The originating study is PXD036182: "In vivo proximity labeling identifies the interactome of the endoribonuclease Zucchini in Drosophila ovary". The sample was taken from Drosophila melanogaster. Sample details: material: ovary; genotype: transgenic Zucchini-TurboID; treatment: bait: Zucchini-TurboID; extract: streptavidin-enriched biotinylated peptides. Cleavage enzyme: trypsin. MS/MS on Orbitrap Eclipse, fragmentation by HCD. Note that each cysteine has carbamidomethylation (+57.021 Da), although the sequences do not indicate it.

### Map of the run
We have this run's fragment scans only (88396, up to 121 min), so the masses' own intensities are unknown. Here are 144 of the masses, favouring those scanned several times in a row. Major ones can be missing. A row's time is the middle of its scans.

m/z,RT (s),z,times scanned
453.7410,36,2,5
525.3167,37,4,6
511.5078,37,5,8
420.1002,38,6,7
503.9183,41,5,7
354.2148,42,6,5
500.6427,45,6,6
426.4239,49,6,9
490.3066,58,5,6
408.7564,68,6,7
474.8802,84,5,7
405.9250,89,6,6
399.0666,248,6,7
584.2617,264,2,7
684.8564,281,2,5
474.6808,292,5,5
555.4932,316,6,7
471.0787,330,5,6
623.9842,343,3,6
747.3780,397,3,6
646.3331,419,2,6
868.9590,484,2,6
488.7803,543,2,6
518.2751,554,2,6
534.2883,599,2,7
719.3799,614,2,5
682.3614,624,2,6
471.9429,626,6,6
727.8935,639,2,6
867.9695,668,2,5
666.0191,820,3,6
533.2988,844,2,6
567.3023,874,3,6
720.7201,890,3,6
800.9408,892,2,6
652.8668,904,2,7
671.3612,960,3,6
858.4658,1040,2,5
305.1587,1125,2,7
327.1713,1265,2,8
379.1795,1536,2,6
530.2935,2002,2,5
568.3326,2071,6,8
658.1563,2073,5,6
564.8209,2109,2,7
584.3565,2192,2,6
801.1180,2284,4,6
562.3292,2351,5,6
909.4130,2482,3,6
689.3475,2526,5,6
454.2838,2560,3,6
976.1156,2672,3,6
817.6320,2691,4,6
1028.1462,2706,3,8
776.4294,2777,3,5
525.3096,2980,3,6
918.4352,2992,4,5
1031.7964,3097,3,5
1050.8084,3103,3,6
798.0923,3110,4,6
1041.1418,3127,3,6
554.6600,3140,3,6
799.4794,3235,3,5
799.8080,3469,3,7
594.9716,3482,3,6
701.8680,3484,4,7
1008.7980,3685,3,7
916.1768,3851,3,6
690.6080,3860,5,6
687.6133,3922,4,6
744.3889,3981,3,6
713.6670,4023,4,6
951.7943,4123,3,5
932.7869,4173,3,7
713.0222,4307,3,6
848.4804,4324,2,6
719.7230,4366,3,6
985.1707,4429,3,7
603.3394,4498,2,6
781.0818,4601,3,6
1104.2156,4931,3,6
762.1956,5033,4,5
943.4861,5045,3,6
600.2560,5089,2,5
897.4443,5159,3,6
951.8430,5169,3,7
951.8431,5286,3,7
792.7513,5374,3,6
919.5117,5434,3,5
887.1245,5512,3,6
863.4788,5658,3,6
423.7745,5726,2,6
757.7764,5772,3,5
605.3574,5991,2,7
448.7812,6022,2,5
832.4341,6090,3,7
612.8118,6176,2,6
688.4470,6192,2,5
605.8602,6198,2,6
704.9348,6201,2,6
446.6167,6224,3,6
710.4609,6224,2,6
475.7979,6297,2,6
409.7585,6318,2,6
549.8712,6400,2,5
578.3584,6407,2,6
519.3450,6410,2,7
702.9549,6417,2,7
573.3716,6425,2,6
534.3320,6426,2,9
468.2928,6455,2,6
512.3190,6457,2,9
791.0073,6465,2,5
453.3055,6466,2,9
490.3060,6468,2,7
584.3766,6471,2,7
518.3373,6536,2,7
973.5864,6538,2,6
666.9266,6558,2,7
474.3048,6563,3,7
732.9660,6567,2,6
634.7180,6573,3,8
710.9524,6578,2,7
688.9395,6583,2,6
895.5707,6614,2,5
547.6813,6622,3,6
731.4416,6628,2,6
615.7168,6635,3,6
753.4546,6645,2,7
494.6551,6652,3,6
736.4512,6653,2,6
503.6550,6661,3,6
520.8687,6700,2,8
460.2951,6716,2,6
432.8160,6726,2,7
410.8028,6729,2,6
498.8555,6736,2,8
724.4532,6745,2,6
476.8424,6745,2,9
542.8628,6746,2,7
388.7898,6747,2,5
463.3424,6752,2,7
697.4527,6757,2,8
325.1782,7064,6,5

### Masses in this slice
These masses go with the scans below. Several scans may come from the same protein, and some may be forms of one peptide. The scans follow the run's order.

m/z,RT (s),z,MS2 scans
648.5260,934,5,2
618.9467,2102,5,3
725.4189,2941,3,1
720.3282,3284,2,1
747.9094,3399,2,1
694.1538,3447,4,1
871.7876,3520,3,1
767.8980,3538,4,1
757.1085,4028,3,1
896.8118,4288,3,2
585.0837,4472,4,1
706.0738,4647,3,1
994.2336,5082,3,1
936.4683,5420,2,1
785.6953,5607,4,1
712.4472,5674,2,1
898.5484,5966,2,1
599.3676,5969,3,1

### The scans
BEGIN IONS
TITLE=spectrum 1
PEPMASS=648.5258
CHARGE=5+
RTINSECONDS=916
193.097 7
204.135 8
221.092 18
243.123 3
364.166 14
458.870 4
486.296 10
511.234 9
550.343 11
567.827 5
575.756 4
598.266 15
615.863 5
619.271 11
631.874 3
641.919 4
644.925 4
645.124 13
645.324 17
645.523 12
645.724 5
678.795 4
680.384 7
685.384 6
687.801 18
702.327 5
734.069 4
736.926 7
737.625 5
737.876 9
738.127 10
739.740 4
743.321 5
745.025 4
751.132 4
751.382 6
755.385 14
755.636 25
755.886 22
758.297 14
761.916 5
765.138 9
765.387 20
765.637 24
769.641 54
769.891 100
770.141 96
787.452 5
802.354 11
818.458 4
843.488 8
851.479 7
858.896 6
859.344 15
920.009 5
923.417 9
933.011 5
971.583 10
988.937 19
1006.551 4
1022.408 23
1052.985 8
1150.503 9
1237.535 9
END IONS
Ranked matches: no confident match

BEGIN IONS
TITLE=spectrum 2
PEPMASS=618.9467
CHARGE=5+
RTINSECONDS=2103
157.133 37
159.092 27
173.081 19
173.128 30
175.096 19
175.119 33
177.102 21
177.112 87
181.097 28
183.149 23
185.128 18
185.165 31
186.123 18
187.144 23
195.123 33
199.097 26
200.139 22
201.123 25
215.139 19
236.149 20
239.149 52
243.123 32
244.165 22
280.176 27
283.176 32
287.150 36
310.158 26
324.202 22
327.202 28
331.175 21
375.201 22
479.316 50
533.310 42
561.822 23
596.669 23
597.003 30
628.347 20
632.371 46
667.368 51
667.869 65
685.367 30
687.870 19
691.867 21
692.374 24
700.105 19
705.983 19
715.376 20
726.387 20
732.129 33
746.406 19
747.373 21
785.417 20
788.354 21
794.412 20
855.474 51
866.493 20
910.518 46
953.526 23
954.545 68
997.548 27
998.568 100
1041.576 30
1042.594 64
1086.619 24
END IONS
Ranked matches: unknown

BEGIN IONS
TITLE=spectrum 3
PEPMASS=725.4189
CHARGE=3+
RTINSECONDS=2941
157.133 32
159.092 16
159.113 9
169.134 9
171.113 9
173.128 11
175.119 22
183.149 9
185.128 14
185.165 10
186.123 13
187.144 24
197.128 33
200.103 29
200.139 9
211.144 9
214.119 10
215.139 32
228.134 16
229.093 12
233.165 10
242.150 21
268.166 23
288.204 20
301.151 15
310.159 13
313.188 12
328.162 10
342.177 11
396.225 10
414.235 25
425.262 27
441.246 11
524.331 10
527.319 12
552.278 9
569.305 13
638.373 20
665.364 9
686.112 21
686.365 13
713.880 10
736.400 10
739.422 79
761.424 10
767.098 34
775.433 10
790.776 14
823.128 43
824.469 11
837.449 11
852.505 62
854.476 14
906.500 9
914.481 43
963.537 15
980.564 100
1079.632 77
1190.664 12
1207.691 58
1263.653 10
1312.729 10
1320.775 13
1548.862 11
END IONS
Ranked matches:
1) LTAQIVNNLQVQITNVHLR, 99%
Protein: Intermembrane lipid transfer protein Vps13 (Vps13, A1Z713)
Marked peaks: 175.119 (y1) | 186.123 (int. VN-CO) | 187.144 (a2) | 197.128 (b2-H2O) | 200.103 (int. AQ) | 200.139 (int. NL-CO) | 214.119 (int. VN) | 215.139 (b2) | 228.134 (int. NL) | 229.093 (int. NN) | 242.150 (int. QI) | 268.166 (b3-H2O) | 288.204 (y2) | 301.151 (int. TAQ) | 313.188 (int. AQI) | 328.162 (int. VNN) | 342.177 (int. NNL) | 396.225 (b4-H2O) | 414.235 (b4) | 425.262 (y3) | 441.246 (int. IVNN) | 524.331 (y4) | 527.319 (b5) | 638.373 (y5) | 739.422 (y6) | 824.469 (y14 2+) | 837.449 (b8-NH3) | 852.505 (y7) | 854.476 (b8) | 963.537 (y8-NH3) | 980.564 (y8) | 1079.632 (y9) | 1190.664 (y10-NH3) | 1207.691 (y10) | 1320.775 (y11) | 1548.862 (y13)

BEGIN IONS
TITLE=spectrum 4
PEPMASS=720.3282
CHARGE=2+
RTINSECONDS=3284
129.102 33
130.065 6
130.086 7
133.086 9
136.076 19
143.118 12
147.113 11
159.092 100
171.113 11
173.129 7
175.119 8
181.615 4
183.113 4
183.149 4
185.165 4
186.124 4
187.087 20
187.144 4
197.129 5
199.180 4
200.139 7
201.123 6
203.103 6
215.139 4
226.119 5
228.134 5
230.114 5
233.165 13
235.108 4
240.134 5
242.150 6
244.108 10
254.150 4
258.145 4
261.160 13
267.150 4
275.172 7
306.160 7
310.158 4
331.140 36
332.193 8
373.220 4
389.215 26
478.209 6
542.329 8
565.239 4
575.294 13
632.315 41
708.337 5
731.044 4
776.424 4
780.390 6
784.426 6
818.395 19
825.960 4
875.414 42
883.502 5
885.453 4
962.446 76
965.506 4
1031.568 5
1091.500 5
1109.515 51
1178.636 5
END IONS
Ranked matches:
1) SGWFSGWGWGGGAK, 99%
Protein: Intermembrane lipid transfer protein Vps13 (Vps13, A1Z713)
Marked peaks: 129.102 (y1-H2O) | 130.086 (y1-NH3) | 147.113 (y1) | 159.092 (imm. W) | 200.139 (y2-H2O) | 201.123 (y2-NH3) | 235.108 (int. FS) | 244.108 (int. GW) | 258.145 (y3-NH3) | 275.172 (y3) | 331.140 (b3) | 332.193 (y4) | 389.215 (y5) | 478.209 (b4) | 565.239 (b5) | 575.294 (y6) | 632.315 (y7) | 818.395 (y8) | 875.414 (y9) | 962.446 (y10) | 1091.500 (y11-H2O) | 1109.515 (y11)

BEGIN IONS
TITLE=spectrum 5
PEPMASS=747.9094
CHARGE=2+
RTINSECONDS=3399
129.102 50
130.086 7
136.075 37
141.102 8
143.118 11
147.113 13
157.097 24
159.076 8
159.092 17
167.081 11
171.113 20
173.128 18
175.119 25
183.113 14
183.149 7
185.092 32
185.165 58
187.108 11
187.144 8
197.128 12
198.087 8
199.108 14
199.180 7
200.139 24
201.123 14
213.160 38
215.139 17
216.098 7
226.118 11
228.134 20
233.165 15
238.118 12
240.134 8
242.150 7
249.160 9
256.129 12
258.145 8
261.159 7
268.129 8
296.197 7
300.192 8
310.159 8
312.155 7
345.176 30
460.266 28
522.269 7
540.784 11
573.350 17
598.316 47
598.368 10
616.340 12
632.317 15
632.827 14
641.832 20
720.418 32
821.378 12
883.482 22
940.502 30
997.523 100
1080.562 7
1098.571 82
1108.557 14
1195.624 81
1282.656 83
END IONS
Ranked matches:
1) LVSPTGGYFIWVR, 99%
Protein: LD15494p (Dmel\CG6321, Q9VTD9)
Marked peaks: 136.075 (imm. Y) | 157.097 (int. SP-CO) | 159.076 (int. TG) | 159.092 (imm. W) | 167.081 (int. SP-H2O) | 171.113 (int. PT-CO) | 175.119 (y1) | 185.092 (int. SP) | 185.165 (a2) | 187.108 (int. VS) | 198.087 (int. TGG-H2O) | 199.108 (int. PT) | 213.160 (b2) | 216.098 (int. TGG) | 233.165 (int. FI-CO) | 238.118 (int. PTG-H2O) | 256.129 (int. PTG) | 261.159 (int. FI) | 300.192 (b3) | 460.266 (y3) | 540.784 (y9-H2O 2+) | 573.350 (y4) | 598.316 (y10 2+) | 632.827 (y11-H2O 2+) | 641.832 (y11 2+) | 720.418 (y5) | 883.482 (y6) | 940.502 (y7) | 997.523 (y8) | 1080.562 (y9-H2O) | 1098.571 (y9) | 1195.624 (y10) | 1282.656 (y11)

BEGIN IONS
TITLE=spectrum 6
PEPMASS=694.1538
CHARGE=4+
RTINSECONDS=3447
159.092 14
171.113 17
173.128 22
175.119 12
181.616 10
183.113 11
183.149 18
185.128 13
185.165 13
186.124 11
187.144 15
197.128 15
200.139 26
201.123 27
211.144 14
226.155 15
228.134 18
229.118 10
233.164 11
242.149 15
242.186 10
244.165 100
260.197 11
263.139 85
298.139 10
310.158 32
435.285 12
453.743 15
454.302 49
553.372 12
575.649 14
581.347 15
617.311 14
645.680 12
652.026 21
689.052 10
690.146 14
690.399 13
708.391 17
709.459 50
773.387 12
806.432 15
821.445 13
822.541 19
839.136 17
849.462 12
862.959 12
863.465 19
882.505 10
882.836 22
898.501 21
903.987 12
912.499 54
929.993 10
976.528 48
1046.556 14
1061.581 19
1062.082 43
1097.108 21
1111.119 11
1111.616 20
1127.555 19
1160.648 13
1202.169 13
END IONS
Ranked matches:
1) KYGRTTAQICLRYLVQLGVVPLPK, 90%
Protein: LD24696p (Ar4, Q7JVH6)
Marked peaks: 226.155 (y2-H2O) | 244.165 (y2) | 453.743 (b8 2+) | 454.302 (y4) | 553.372 (y5) | 575.649 (b14 3+) | 689.052 (b17 3+) | 709.459 (y7) | 806.432 (b13 2+) | 822.541 (y8) | 862.959 (b14 2+) | 863.465 (b14 2+ M+1) | 882.505 (y23 3+) | 882.836 (y23 3+ M+1) | 903.987 (b15-NH3 2+) | 912.499 (b15 2+) | 976.528 (b16 2+) | 1061.581 (b18 2+) | 1062.082 (b18 2+ M+1) | 1111.119 (b19 2+) | 1111.616 (b19 2+ M+1) | 1160.648 (b20 2+)

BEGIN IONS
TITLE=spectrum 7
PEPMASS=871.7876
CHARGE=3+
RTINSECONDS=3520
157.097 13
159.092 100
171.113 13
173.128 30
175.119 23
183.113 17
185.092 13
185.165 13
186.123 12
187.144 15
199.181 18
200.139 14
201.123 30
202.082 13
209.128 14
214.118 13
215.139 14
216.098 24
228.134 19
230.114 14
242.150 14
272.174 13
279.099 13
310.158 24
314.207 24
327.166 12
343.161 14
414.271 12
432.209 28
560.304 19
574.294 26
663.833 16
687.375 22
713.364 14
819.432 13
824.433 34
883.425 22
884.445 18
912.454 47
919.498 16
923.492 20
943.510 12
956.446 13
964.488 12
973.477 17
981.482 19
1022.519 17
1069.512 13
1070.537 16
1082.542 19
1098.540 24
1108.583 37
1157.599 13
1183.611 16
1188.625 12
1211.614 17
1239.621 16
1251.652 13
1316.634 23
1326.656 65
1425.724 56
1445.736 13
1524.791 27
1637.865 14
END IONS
Ranked matches:
1) GVYDAGNVSLLVVSMGQVHLSSQPR, 99%
Protein: Intermembrane lipid transfer protein Vps13 (Vps13, A1Z713)
Marked peaks: 157.097 (b2) | 175.119 (y1) | 272.174 (y2) | 314.207 (int. SLL) | 574.294 (y5) | 663.833 (y12 2+) | 687.375 (y6) | 713.364 (y13 2+) | 819.432 (y15 2+) | 824.433 (y7) | 919.498 (y17 2+) | 923.492 (y8) | 1108.583 (y10) | 1188.625 (b12) | 1211.614 (b24-NH3 2+) | 1239.621 (y11) | 1326.656 (y12) | 1425.724 (y13) | 1524.791 (y14) | 1637.865 (y15)

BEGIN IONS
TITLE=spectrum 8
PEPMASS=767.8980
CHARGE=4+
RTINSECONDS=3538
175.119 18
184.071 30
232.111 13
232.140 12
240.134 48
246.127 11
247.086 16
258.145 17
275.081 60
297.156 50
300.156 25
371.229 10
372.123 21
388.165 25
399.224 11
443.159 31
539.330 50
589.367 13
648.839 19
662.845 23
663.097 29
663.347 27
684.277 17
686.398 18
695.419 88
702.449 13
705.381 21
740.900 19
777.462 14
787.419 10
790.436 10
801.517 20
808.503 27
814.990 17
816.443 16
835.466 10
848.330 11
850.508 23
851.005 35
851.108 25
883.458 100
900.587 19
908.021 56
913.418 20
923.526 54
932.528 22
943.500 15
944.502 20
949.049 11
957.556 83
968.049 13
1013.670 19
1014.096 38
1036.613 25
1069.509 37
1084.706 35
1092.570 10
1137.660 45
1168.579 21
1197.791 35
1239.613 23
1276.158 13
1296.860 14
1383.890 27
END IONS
Ranked matches:
1) GSLYPPLSSIRNVSMNIAVGVTKCAYDR, 90%
Protein: Malic enzyme (Men-b, E1JIZ4)
Marked peaks: 175.119 (y1) | 240.134 (b3-H2O) | 258.145 (b3) | 684.277 (y5) | 851.108 (y23 3+) | 883.458 (y24 3+) | 913.418 (y7) | 1069.509 (y9) | 1168.579 (y10) | 1239.613 (y11) | 1276.158 (y23 2+)

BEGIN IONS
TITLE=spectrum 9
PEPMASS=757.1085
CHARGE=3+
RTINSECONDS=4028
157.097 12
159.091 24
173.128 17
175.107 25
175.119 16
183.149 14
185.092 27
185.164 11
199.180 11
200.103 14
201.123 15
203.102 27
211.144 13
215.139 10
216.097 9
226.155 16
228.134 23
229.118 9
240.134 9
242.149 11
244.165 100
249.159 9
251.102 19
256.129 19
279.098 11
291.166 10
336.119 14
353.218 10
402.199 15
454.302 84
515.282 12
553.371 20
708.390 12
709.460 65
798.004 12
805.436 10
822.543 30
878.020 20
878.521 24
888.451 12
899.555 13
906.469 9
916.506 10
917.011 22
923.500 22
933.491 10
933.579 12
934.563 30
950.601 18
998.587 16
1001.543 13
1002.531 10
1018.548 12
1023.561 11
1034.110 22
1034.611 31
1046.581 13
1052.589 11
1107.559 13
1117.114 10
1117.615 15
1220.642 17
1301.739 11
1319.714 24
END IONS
Compared with scan 6, this peptide measures about 504.28 Da lighter. Recurring here: scan 6's y2, y4, y5, y7 and y8.
Ranked matches:
1) TTAQICLRYLVQLGVVPLPK, 99%
Protein: LD24696p (Ar4, Q7JVH6)
Marked peaks: 157.097 (int. GV) | 175.107 (a2) | 183.149 (int. PL-CO) | 185.092 (b2-H2O) | 200.103 (int. AQ) | 203.102 (b2) | 211.144 (int. PL) | 226.155 (y2-H2O) | 228.134 (int. VQ) | 242.149 (int. QI) | 244.165 (y2) | 256.129 (b3-H2O) | 353.218 (int. GVVP) | 402.199 (b4) | 454.302 (y4) | 515.282 (b5) | 553.371 (y5) | 709.460 (y7) | 798.004 (y14 2+) | 822.543 (y8) | 878.020 (y15 2+) | 878.521 (y15 2+ M+1) | 933.579 (y9-NH3) | 934.563 (y16 2+) | 950.601 (y9) | 998.587 (y17 2+) | 1034.110 (y18 2+) | 1034.611 (y18 2+ M+1) | 1107.559 (b9) | 1220.642 (b10) | 1319.714 (b11)

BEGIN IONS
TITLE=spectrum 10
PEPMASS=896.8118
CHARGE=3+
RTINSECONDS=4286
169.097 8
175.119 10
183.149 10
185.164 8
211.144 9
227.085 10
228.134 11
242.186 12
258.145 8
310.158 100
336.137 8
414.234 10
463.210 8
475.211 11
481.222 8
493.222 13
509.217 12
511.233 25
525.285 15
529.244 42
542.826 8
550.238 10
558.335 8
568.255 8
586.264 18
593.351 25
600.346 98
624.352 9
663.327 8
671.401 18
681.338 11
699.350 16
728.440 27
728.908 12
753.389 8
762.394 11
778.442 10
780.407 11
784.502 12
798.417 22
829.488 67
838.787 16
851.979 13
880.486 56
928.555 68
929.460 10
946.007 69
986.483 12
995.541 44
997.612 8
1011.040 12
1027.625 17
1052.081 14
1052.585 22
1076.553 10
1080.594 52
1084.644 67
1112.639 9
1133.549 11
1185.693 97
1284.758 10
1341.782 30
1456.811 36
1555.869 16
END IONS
Ranked matches:
1) SSK[+226.0776]GLVMGFVDGVTGVVTKPVTGAR, 90%
Protein: Intermembrane lipid transfer protein Vps13 (Vps13, A1Z713)
Marked peaks: 175.119 (y1) | 258.145 (int. GVT) | 336.137 (int. MGF) | 511.233 (b3-H2O) | 525.285 (int. K[+226.0776]GL) | 529.244 (b3) | 542.826 (y11 2+) | 568.255 (b4-H2O) | 586.264 (b4) | 593.351 (y12 2+) | 600.346 (y6) | 624.352 (int. K[+226.0776]GLV) | 671.401 (y14 2+) | 681.338 (b5-H2O) | 699.350 (b5) | 728.440 (y7) | 728.908 (y15 2+) | 778.442 (y16 2+) | 780.407 (b6-H2O) | 798.417 (b6) | 829.488 (y8) | 838.787 (y23 3+) | 851.979 (y17 2+) | 880.486 (y18 2+) | 928.555 (y9) | 929.460 (b7) | 946.007 (y19 2+) | 986.483 (b8) | 995.541 (y20 2+) | 1027.625 (y10) | 1052.081 (y21 2+) | 1052.585 (y21 2+ M+1) | 1080.594 (y22 2+) | 1084.644 (y11) | 1133.549 (b9) | 1185.693 (y12) | 1284.758 (y13) | 1341.782 (y14) | 1456.811 (y15) | 1555.869 (y16)

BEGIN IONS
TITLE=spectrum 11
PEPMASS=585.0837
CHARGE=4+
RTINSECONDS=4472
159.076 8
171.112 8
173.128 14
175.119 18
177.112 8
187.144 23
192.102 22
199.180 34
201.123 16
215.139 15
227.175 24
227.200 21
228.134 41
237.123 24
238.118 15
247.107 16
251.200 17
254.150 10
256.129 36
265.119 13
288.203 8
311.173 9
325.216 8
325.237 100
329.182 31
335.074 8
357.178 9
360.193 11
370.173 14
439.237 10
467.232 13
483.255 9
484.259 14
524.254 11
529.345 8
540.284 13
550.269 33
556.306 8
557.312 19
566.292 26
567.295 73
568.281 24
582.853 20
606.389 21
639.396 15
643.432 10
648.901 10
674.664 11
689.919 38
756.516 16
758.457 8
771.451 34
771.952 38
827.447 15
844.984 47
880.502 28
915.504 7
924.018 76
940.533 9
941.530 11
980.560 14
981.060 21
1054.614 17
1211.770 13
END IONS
Ranked matches:
1) YTLLSAFYTIHLRPPLYLR, 99%
Protein: Intermembrane lipid transfer protein Vps13 (Vps13, A1Z713)
Marked peaks: 175.119 (y1) | 237.123 (a2) | 247.107 (b2-H2O) | 265.119 (b2) | 288.203 (y2) | 360.193 (b3-H2O) | 582.853 (y9 2+) | 639.396 (y10 2+) | 689.919 (y11 2+) | 758.457 (y6) | 771.451 (y12 2+) | 771.952 (y12 2+ M+1) | 844.984 (y13 2+) | 880.502 (y14 2+) | 915.504 (y15-NH3 2+) | 924.018 (y15 2+) | 980.560 (y16 2+) | 981.060 (y16 2+ M+1)

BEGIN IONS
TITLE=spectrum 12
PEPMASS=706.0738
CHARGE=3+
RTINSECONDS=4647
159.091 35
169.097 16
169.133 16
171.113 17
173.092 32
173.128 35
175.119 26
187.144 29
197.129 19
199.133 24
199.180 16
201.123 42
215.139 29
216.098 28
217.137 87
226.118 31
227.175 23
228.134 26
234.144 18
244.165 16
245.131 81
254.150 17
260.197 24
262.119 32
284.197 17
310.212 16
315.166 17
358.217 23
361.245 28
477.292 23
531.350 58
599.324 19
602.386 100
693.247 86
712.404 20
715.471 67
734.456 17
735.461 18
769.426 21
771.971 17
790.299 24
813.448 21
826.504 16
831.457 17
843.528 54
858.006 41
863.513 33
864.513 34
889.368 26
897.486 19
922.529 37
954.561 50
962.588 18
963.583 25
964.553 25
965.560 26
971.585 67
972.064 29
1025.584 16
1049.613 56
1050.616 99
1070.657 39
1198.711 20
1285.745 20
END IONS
Ranked matches:
1) MLLSATLTSQVQQLAGLTLK, 99%
Protein: Probable ATP-dependent RNA helicase CG8611 (CG8611, Q86B47)
Marked peaks: 171.113 (int. GL) | 173.092 (int. AT) | 173.128 (int. LS-CO) | 187.144 (int. TL-CO) | 197.129 (int. TL-H2O) | 199.180 (int. LL-CO) | 201.123 (int. LS) | 215.139 (int. TL) | 216.098 (int. SQ) | 217.137 (a2) | 227.175 (int. LL) | 228.134 (int. QV) | 245.131 (b2) | 260.197 (y2) | 315.166 (int. SQV) | 358.217 (b3) | 361.245 (y3) | 477.292 (y9-H2O 2+) | 531.350 (y5) | 599.324 (b6-H2O) | 602.386 (y6) | 712.404 (b7-H2O) | 715.471 (y7) | 813.448 (b8-H2O) | 826.504 (y8-NH3) | 831.457 (b8) | 843.528 (y8) | 954.561 (y9-NH3) | 971.585 (y9) | 1070.657 (y10) | 1198.711 (y11) | 1285.745 (y12)

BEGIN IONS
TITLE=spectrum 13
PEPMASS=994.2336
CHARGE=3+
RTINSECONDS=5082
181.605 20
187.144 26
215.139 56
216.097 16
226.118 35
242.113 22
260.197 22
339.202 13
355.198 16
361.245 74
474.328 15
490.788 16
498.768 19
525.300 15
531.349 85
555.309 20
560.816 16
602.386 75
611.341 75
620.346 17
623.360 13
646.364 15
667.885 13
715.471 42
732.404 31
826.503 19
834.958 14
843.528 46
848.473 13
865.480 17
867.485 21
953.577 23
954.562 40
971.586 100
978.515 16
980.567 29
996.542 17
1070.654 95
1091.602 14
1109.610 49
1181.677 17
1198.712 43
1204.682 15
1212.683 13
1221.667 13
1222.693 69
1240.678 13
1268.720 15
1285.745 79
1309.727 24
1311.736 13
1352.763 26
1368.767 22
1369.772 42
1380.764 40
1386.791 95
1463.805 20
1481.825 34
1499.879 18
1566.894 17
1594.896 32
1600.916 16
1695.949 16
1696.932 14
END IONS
Relative to scan 12, this peptide measures about 864.48 Da heavier. Shared peaks include that scan's y5, y6, y7, y8, y9, y10, y11 and y12. Shifted by that mass: that scan's b2 to 1109.610 (b9 here), b3 to 1222.693 (b10 here), b8 to 1695.949 (b15 here).
Ranked matches:
1) ELPQLQRMLLSATLTSQVQQLAGLTLK, 99%
Protein: Probable ATP-dependent RNA helicase CG8611 (CG8611, Q86B47)
Marked peaks: 215.139 (a2) | 216.097 (int. SQ) | 226.118 (int. PQ) | 260.197 (y2) | 339.202 (int. LPQ) | 361.245 (y3) | 474.328 (y4) | 498.768 (b8 2+) | 531.349 (y5) | 555.309 (b9 2+) | 602.386 (y6) | 623.360 (int. PQLQR) | 646.364 (b11-H2O 2+) | 715.471 (y7) | 732.404 (b13-H2O 2+) | 826.503 (y8-NH3) | 843.528 (y8) | 848.473 (b15 2+) | 865.480 (b7) | 953.577 (y9-H2O) | 954.562 (y9-NH3) | 971.586 (y9) | 978.515 (b8-H2O) | 1070.654 (y10) | 1091.602 (b9-H2O) | 1109.610 (b9) | 1181.677 (y11-NH3) | 1198.712 (y11) | 1204.682 (b10-H2O) | 1222.693 (b10) | 1268.720 (y12-NH3) | 1285.745 (y12) | 1309.727 (b11) | 1352.763 (a12) | 1369.772 (y25 2+) | 1380.764 (b12) | 1386.791 (y13) | 1463.805 (b13-H2O) | 1499.879 (y14) | 1566.894 (a14) | 1594.896 (b14) | 1600.916 (y15) | 1695.949 (b15)

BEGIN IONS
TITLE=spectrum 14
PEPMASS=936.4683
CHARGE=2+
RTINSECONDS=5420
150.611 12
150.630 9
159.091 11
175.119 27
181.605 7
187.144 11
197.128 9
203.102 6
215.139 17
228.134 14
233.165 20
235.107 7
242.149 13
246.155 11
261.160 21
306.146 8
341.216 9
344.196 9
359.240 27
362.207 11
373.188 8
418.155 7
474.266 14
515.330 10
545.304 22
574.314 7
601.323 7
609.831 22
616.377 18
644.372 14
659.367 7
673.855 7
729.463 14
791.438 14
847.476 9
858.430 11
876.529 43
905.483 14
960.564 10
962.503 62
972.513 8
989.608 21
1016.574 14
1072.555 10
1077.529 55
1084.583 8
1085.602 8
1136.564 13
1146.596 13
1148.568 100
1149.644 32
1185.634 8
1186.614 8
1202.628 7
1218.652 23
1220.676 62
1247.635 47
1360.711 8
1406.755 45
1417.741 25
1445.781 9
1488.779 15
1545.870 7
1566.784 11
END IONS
Ranked matches:
1) TGFCWACIFLTGGLLR, 99%
Protein: Cation-transporting ATPase (anne, A8DZ26)
Marked peaks: 159.091 (imm. W) | 175.119 (y1) | 228.134 (int. GGL) | 306.146 (b3) | 341.216 (int. GGLL) | 418.155 (int. CWA) | 515.330 (y5) | 616.377 (y6) | 729.463 (y7) | 876.529 (y8) | 989.608 (y9) | 1149.644 (y10) | 1220.676 (y11) | 1406.755 (y12) | 1566.784 (y13)
Probably co-isolated: IFTIEKNIGMAVAGLVADGNFVADIAR, charge 3, m/z 935.84; its peaks: 246.155 (y2) | 261.160 (b2) | 359.240 (y3) | 362.207 (b3) | 474.266 (y4) | 545.304 (y5) | 644.372 (y6) | 791.438 (y7) | 905.483 (y8) | 962.503 (y9) | 1016.574 (b9) | 1077.529 (y10) | 1148.568 (y11) | 1218.652 (b11) | 1247.635 (y12) | 1360.711 (y13) | 1417.741 (y14) | 1445.781 (b14) | 1488.779 (y15)

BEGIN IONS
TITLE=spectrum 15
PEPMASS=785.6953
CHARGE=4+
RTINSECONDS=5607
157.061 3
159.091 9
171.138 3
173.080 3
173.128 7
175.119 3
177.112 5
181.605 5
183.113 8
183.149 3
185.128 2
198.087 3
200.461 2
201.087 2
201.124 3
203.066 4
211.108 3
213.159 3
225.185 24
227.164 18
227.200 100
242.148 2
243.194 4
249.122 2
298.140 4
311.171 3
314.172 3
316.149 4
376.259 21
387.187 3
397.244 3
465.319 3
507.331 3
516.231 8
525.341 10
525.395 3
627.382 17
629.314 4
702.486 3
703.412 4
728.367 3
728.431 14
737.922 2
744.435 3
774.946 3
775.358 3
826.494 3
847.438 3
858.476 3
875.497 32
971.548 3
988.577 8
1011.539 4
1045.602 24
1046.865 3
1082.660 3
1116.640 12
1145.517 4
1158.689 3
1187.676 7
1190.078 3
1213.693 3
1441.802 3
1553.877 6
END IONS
Ranked matches:
1) SDLAEIVSTIKPSVLIGASAAAGIFTPEILR, 90%
Protein: Malic enzyme (Men-b, E1JIZ4)
Marked peaks: 175.119 (y1) | 203.066 (b2) | 242.148 (int. IGA) | 298.140 (b3-H2O) | 314.172 (int. LAE) | 316.149 (b3) | 387.187 (b4) | 397.244 (int. PSVL) | 516.231 (b5) | 627.382 (y5) | 629.314 (b6) | 728.431 (y6) | 858.476 (y7-NH3) | 875.497 (y7) | 971.548 (y8-NH3) | 988.577 (y8) | 1011.539 (b10-H2O) | 1045.602 (y9) | 1116.640 (y10) | 1187.676 (y11) | 1553.877 (b15)

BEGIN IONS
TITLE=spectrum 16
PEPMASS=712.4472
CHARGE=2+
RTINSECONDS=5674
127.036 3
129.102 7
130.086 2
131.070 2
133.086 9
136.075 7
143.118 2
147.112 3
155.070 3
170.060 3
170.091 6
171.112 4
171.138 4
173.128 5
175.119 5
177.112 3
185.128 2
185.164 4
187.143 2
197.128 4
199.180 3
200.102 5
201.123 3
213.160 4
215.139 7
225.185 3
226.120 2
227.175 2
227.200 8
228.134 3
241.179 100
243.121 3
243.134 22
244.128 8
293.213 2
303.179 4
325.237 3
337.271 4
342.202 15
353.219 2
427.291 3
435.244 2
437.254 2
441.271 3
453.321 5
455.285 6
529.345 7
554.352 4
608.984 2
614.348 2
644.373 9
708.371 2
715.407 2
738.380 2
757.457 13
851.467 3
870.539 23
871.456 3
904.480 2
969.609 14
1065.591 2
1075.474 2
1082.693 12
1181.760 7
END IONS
Ranked matches:
1) IEVLVLLDLIGAR, 99%
Protein: Glutaminyl-peptide cyclotransferase (QC, Q9VRQ9)
Marked peaks: 175.119 (y1) | 215.139 (a2) | 243.134 (b2) | 303.179 (y3) | 342.202 (b3) | 427.291 (a4) | 441.271 (int. EVLV) | 455.285 (b4) | 529.345 (y5) | 554.352 (b5) | 644.373 (y6) | 757.457 (y7) | 870.539 (y8) | 969.609 (y9) | 1082.693 (y10) | 1181.760 (y11)

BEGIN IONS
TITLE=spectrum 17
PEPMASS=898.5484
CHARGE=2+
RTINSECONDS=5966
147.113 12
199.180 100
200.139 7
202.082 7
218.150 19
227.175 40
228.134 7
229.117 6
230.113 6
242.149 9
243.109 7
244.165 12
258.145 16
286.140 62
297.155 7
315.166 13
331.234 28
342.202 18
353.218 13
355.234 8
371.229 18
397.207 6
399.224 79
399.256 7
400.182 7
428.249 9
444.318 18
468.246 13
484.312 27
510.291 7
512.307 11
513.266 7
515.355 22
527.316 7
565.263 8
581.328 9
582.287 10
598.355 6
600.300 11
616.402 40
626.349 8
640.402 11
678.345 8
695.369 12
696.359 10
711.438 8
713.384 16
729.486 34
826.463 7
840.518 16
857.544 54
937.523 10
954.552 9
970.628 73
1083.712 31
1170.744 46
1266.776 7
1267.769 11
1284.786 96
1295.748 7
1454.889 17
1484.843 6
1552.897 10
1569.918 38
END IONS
Ranked matches:
1) IIDGINSLLQLTALLAK, 99%
Protein: Replication factor C subunit 2 (RfC4, P53034)
Marked peaks: 147.113 (y1) | 199.180 (a2) | 200.139 (y2-H2O) | 202.082 (int. NS) | 218.150 (y2) | 227.175 (b2) | 228.134 (int. IN) | 229.117 (int. ID) | 242.149 (int. LQ) | 286.140 (int. IDG) | 297.155 (int. INS-H2O) | 315.166 (int. INS) | 331.234 (y3) | 342.202 (b3) | 355.234 (int. LLQ) | 371.229 (a4) | 399.224 (b4) | 399.256 (int. LTAL) | 400.182 (int. DGIN) | 428.249 (int. INSL) | 444.318 (y4) | 484.312 (a5) | 512.307 (b5) | 515.355 (y5) | 598.355 (a6) | 616.402 (y6) | 626.349 (b6) | 695.369 (b7-H2O) | 696.359 (b7-NH3) | 713.384 (b7) | 729.486 (y7) | 826.463 (b8) | 840.518 (y8-NH3) | 857.544 (y8) | 970.628 (y9) | 1083.712 (y10) | 1170.744 (y11) | 1266.776 (y12-H2O) | 1267.769 (y12-NH3) | 1284.786 (y12) | 1454.889 (y14) | 1552.897 (y15-NH3) | 1569.918 (y15)

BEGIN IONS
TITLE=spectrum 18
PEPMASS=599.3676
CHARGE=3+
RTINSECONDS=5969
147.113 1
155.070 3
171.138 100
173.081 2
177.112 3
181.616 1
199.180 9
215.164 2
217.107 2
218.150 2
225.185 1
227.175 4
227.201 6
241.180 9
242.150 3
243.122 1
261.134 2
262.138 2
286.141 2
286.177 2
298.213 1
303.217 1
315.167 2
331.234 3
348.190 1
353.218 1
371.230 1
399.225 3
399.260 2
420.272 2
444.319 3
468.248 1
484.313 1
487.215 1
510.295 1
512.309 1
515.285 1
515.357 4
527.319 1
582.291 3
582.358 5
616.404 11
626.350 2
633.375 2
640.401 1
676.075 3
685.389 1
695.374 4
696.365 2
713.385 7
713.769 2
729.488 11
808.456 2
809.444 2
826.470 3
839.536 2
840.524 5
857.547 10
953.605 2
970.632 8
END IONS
Same neutral mass as scan 17, at another charge and at about the same time. The peaks in common include scan 17's y2, y3, y4, y5, y6, y7, y8 and y9.
Ranked matches:
1) IIDGINSLLQLTALLAK, 99%
Protein: Replication factor C subunit 2 (RfC4, P53034)
Marked peaks: 147.113 (y1) | 199.180 (a2) | 218.150 (y2) | 227.175 (b2) | 286.141 (int. IDG) | 286.177 (int. LTA) | 298.213 (int. ALL) | 315.167 (int. INS) | 331.234 (y3) | 371.230 (a4) | 399.225 (b4) | 399.260 (int. LTAL) | 420.272 (y8-H2O 2+) | 444.319 (y4) | 484.313 (a5) | 512.309 (b5) | 515.357 (y5) | 616.404 (y6) | 626.350 (b6) | 685.389 (a7) | 695.374 (b7-H2O) | 696.365 (b7-NH3) | 713.385 (b7) | 729.488 (y7) | 808.456 (b8-H2O) | 809.444 (b8-NH3) | 826.470 (b8) | 839.536 (y8-H2O) | 840.524 (y8-NH3) | 857.547 (y8) | 953.605 (y9-NH3) | 970.632 (y9)

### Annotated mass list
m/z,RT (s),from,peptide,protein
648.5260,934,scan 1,unlabelled,-
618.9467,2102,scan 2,unlabelled,-
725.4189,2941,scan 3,LTAQIVNNLQVQITNVHLR,Vps13
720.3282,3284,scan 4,SGWFSGWGWGGGAK,Vps13
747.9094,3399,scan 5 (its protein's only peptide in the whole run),LVSPTGGYFIWVR,LD15494p (Q9VTD9) (rests on one peptide)
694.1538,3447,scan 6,KYGRTTAQICLRYLVQLGVVPLPK,Ar4
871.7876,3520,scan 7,GVYDAGNVSLLVVSMGQVHLSSQPR,Vps13
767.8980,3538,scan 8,GSLYPPLSSIRNVSMNIAVGVTKCAYDR,Men-b
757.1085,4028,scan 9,TTAQICLRYLVQLGVVPLPK,Ar4
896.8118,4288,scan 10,SSK[+226.0776]GLVMGFVDGVTGVVTKPVTGAR,Vps13
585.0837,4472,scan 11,YTLLSAFYTIHLRPPLYLR,Vps13
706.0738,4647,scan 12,MLLSATLTSQVQQLAGLTLK,CG8611
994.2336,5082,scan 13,ELPQLQRMLLSATLTSQVQQLAGLTLK,CG8611
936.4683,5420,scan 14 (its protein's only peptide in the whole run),TGFCWACIFLTGGLLR,anne (rests on one peptide)
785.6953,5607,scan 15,SDLAEIVSTIKPSVLIGASAAAGIFTPEILR,Men-b
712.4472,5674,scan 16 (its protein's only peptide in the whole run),IEVLVLLDLIGAR,QC (rests on one peptide)
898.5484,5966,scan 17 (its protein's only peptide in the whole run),IIDGINSLLQLTALLAK,RfC4 (rests on one peptide)
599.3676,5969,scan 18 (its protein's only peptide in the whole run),IIDGINSLLQLTALLAK,RfC4 (rests on one peptide)

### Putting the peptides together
- Scans 3, 4, 7, 10 and 11: 5 peptides of Intermembrane lipid transfer protein Vps13 (Vps13, A1Z713). These scans cover residues 141-159, 420-433, 667-691, 2205-2223 and 3094-3118 of its 3321 residues.
- Scans 6 and 9: 2 peptides of LD24696p (Ar4, Q7JVH6). These scans cover residues 235-258 of its 311 residues.
- Scans 8 and 15: 2 peptides of Malic enzyme (Men-b, E1JIZ4). These scans cover residues 402-432 and 536-563 of its 624 residues.
- Scans 12 and 13: 2 peptides of Probable ATP-dependent RNA helicase CG8611 (CG8611, Q86B47). These scans cover residues 517-543 of its 975 residues.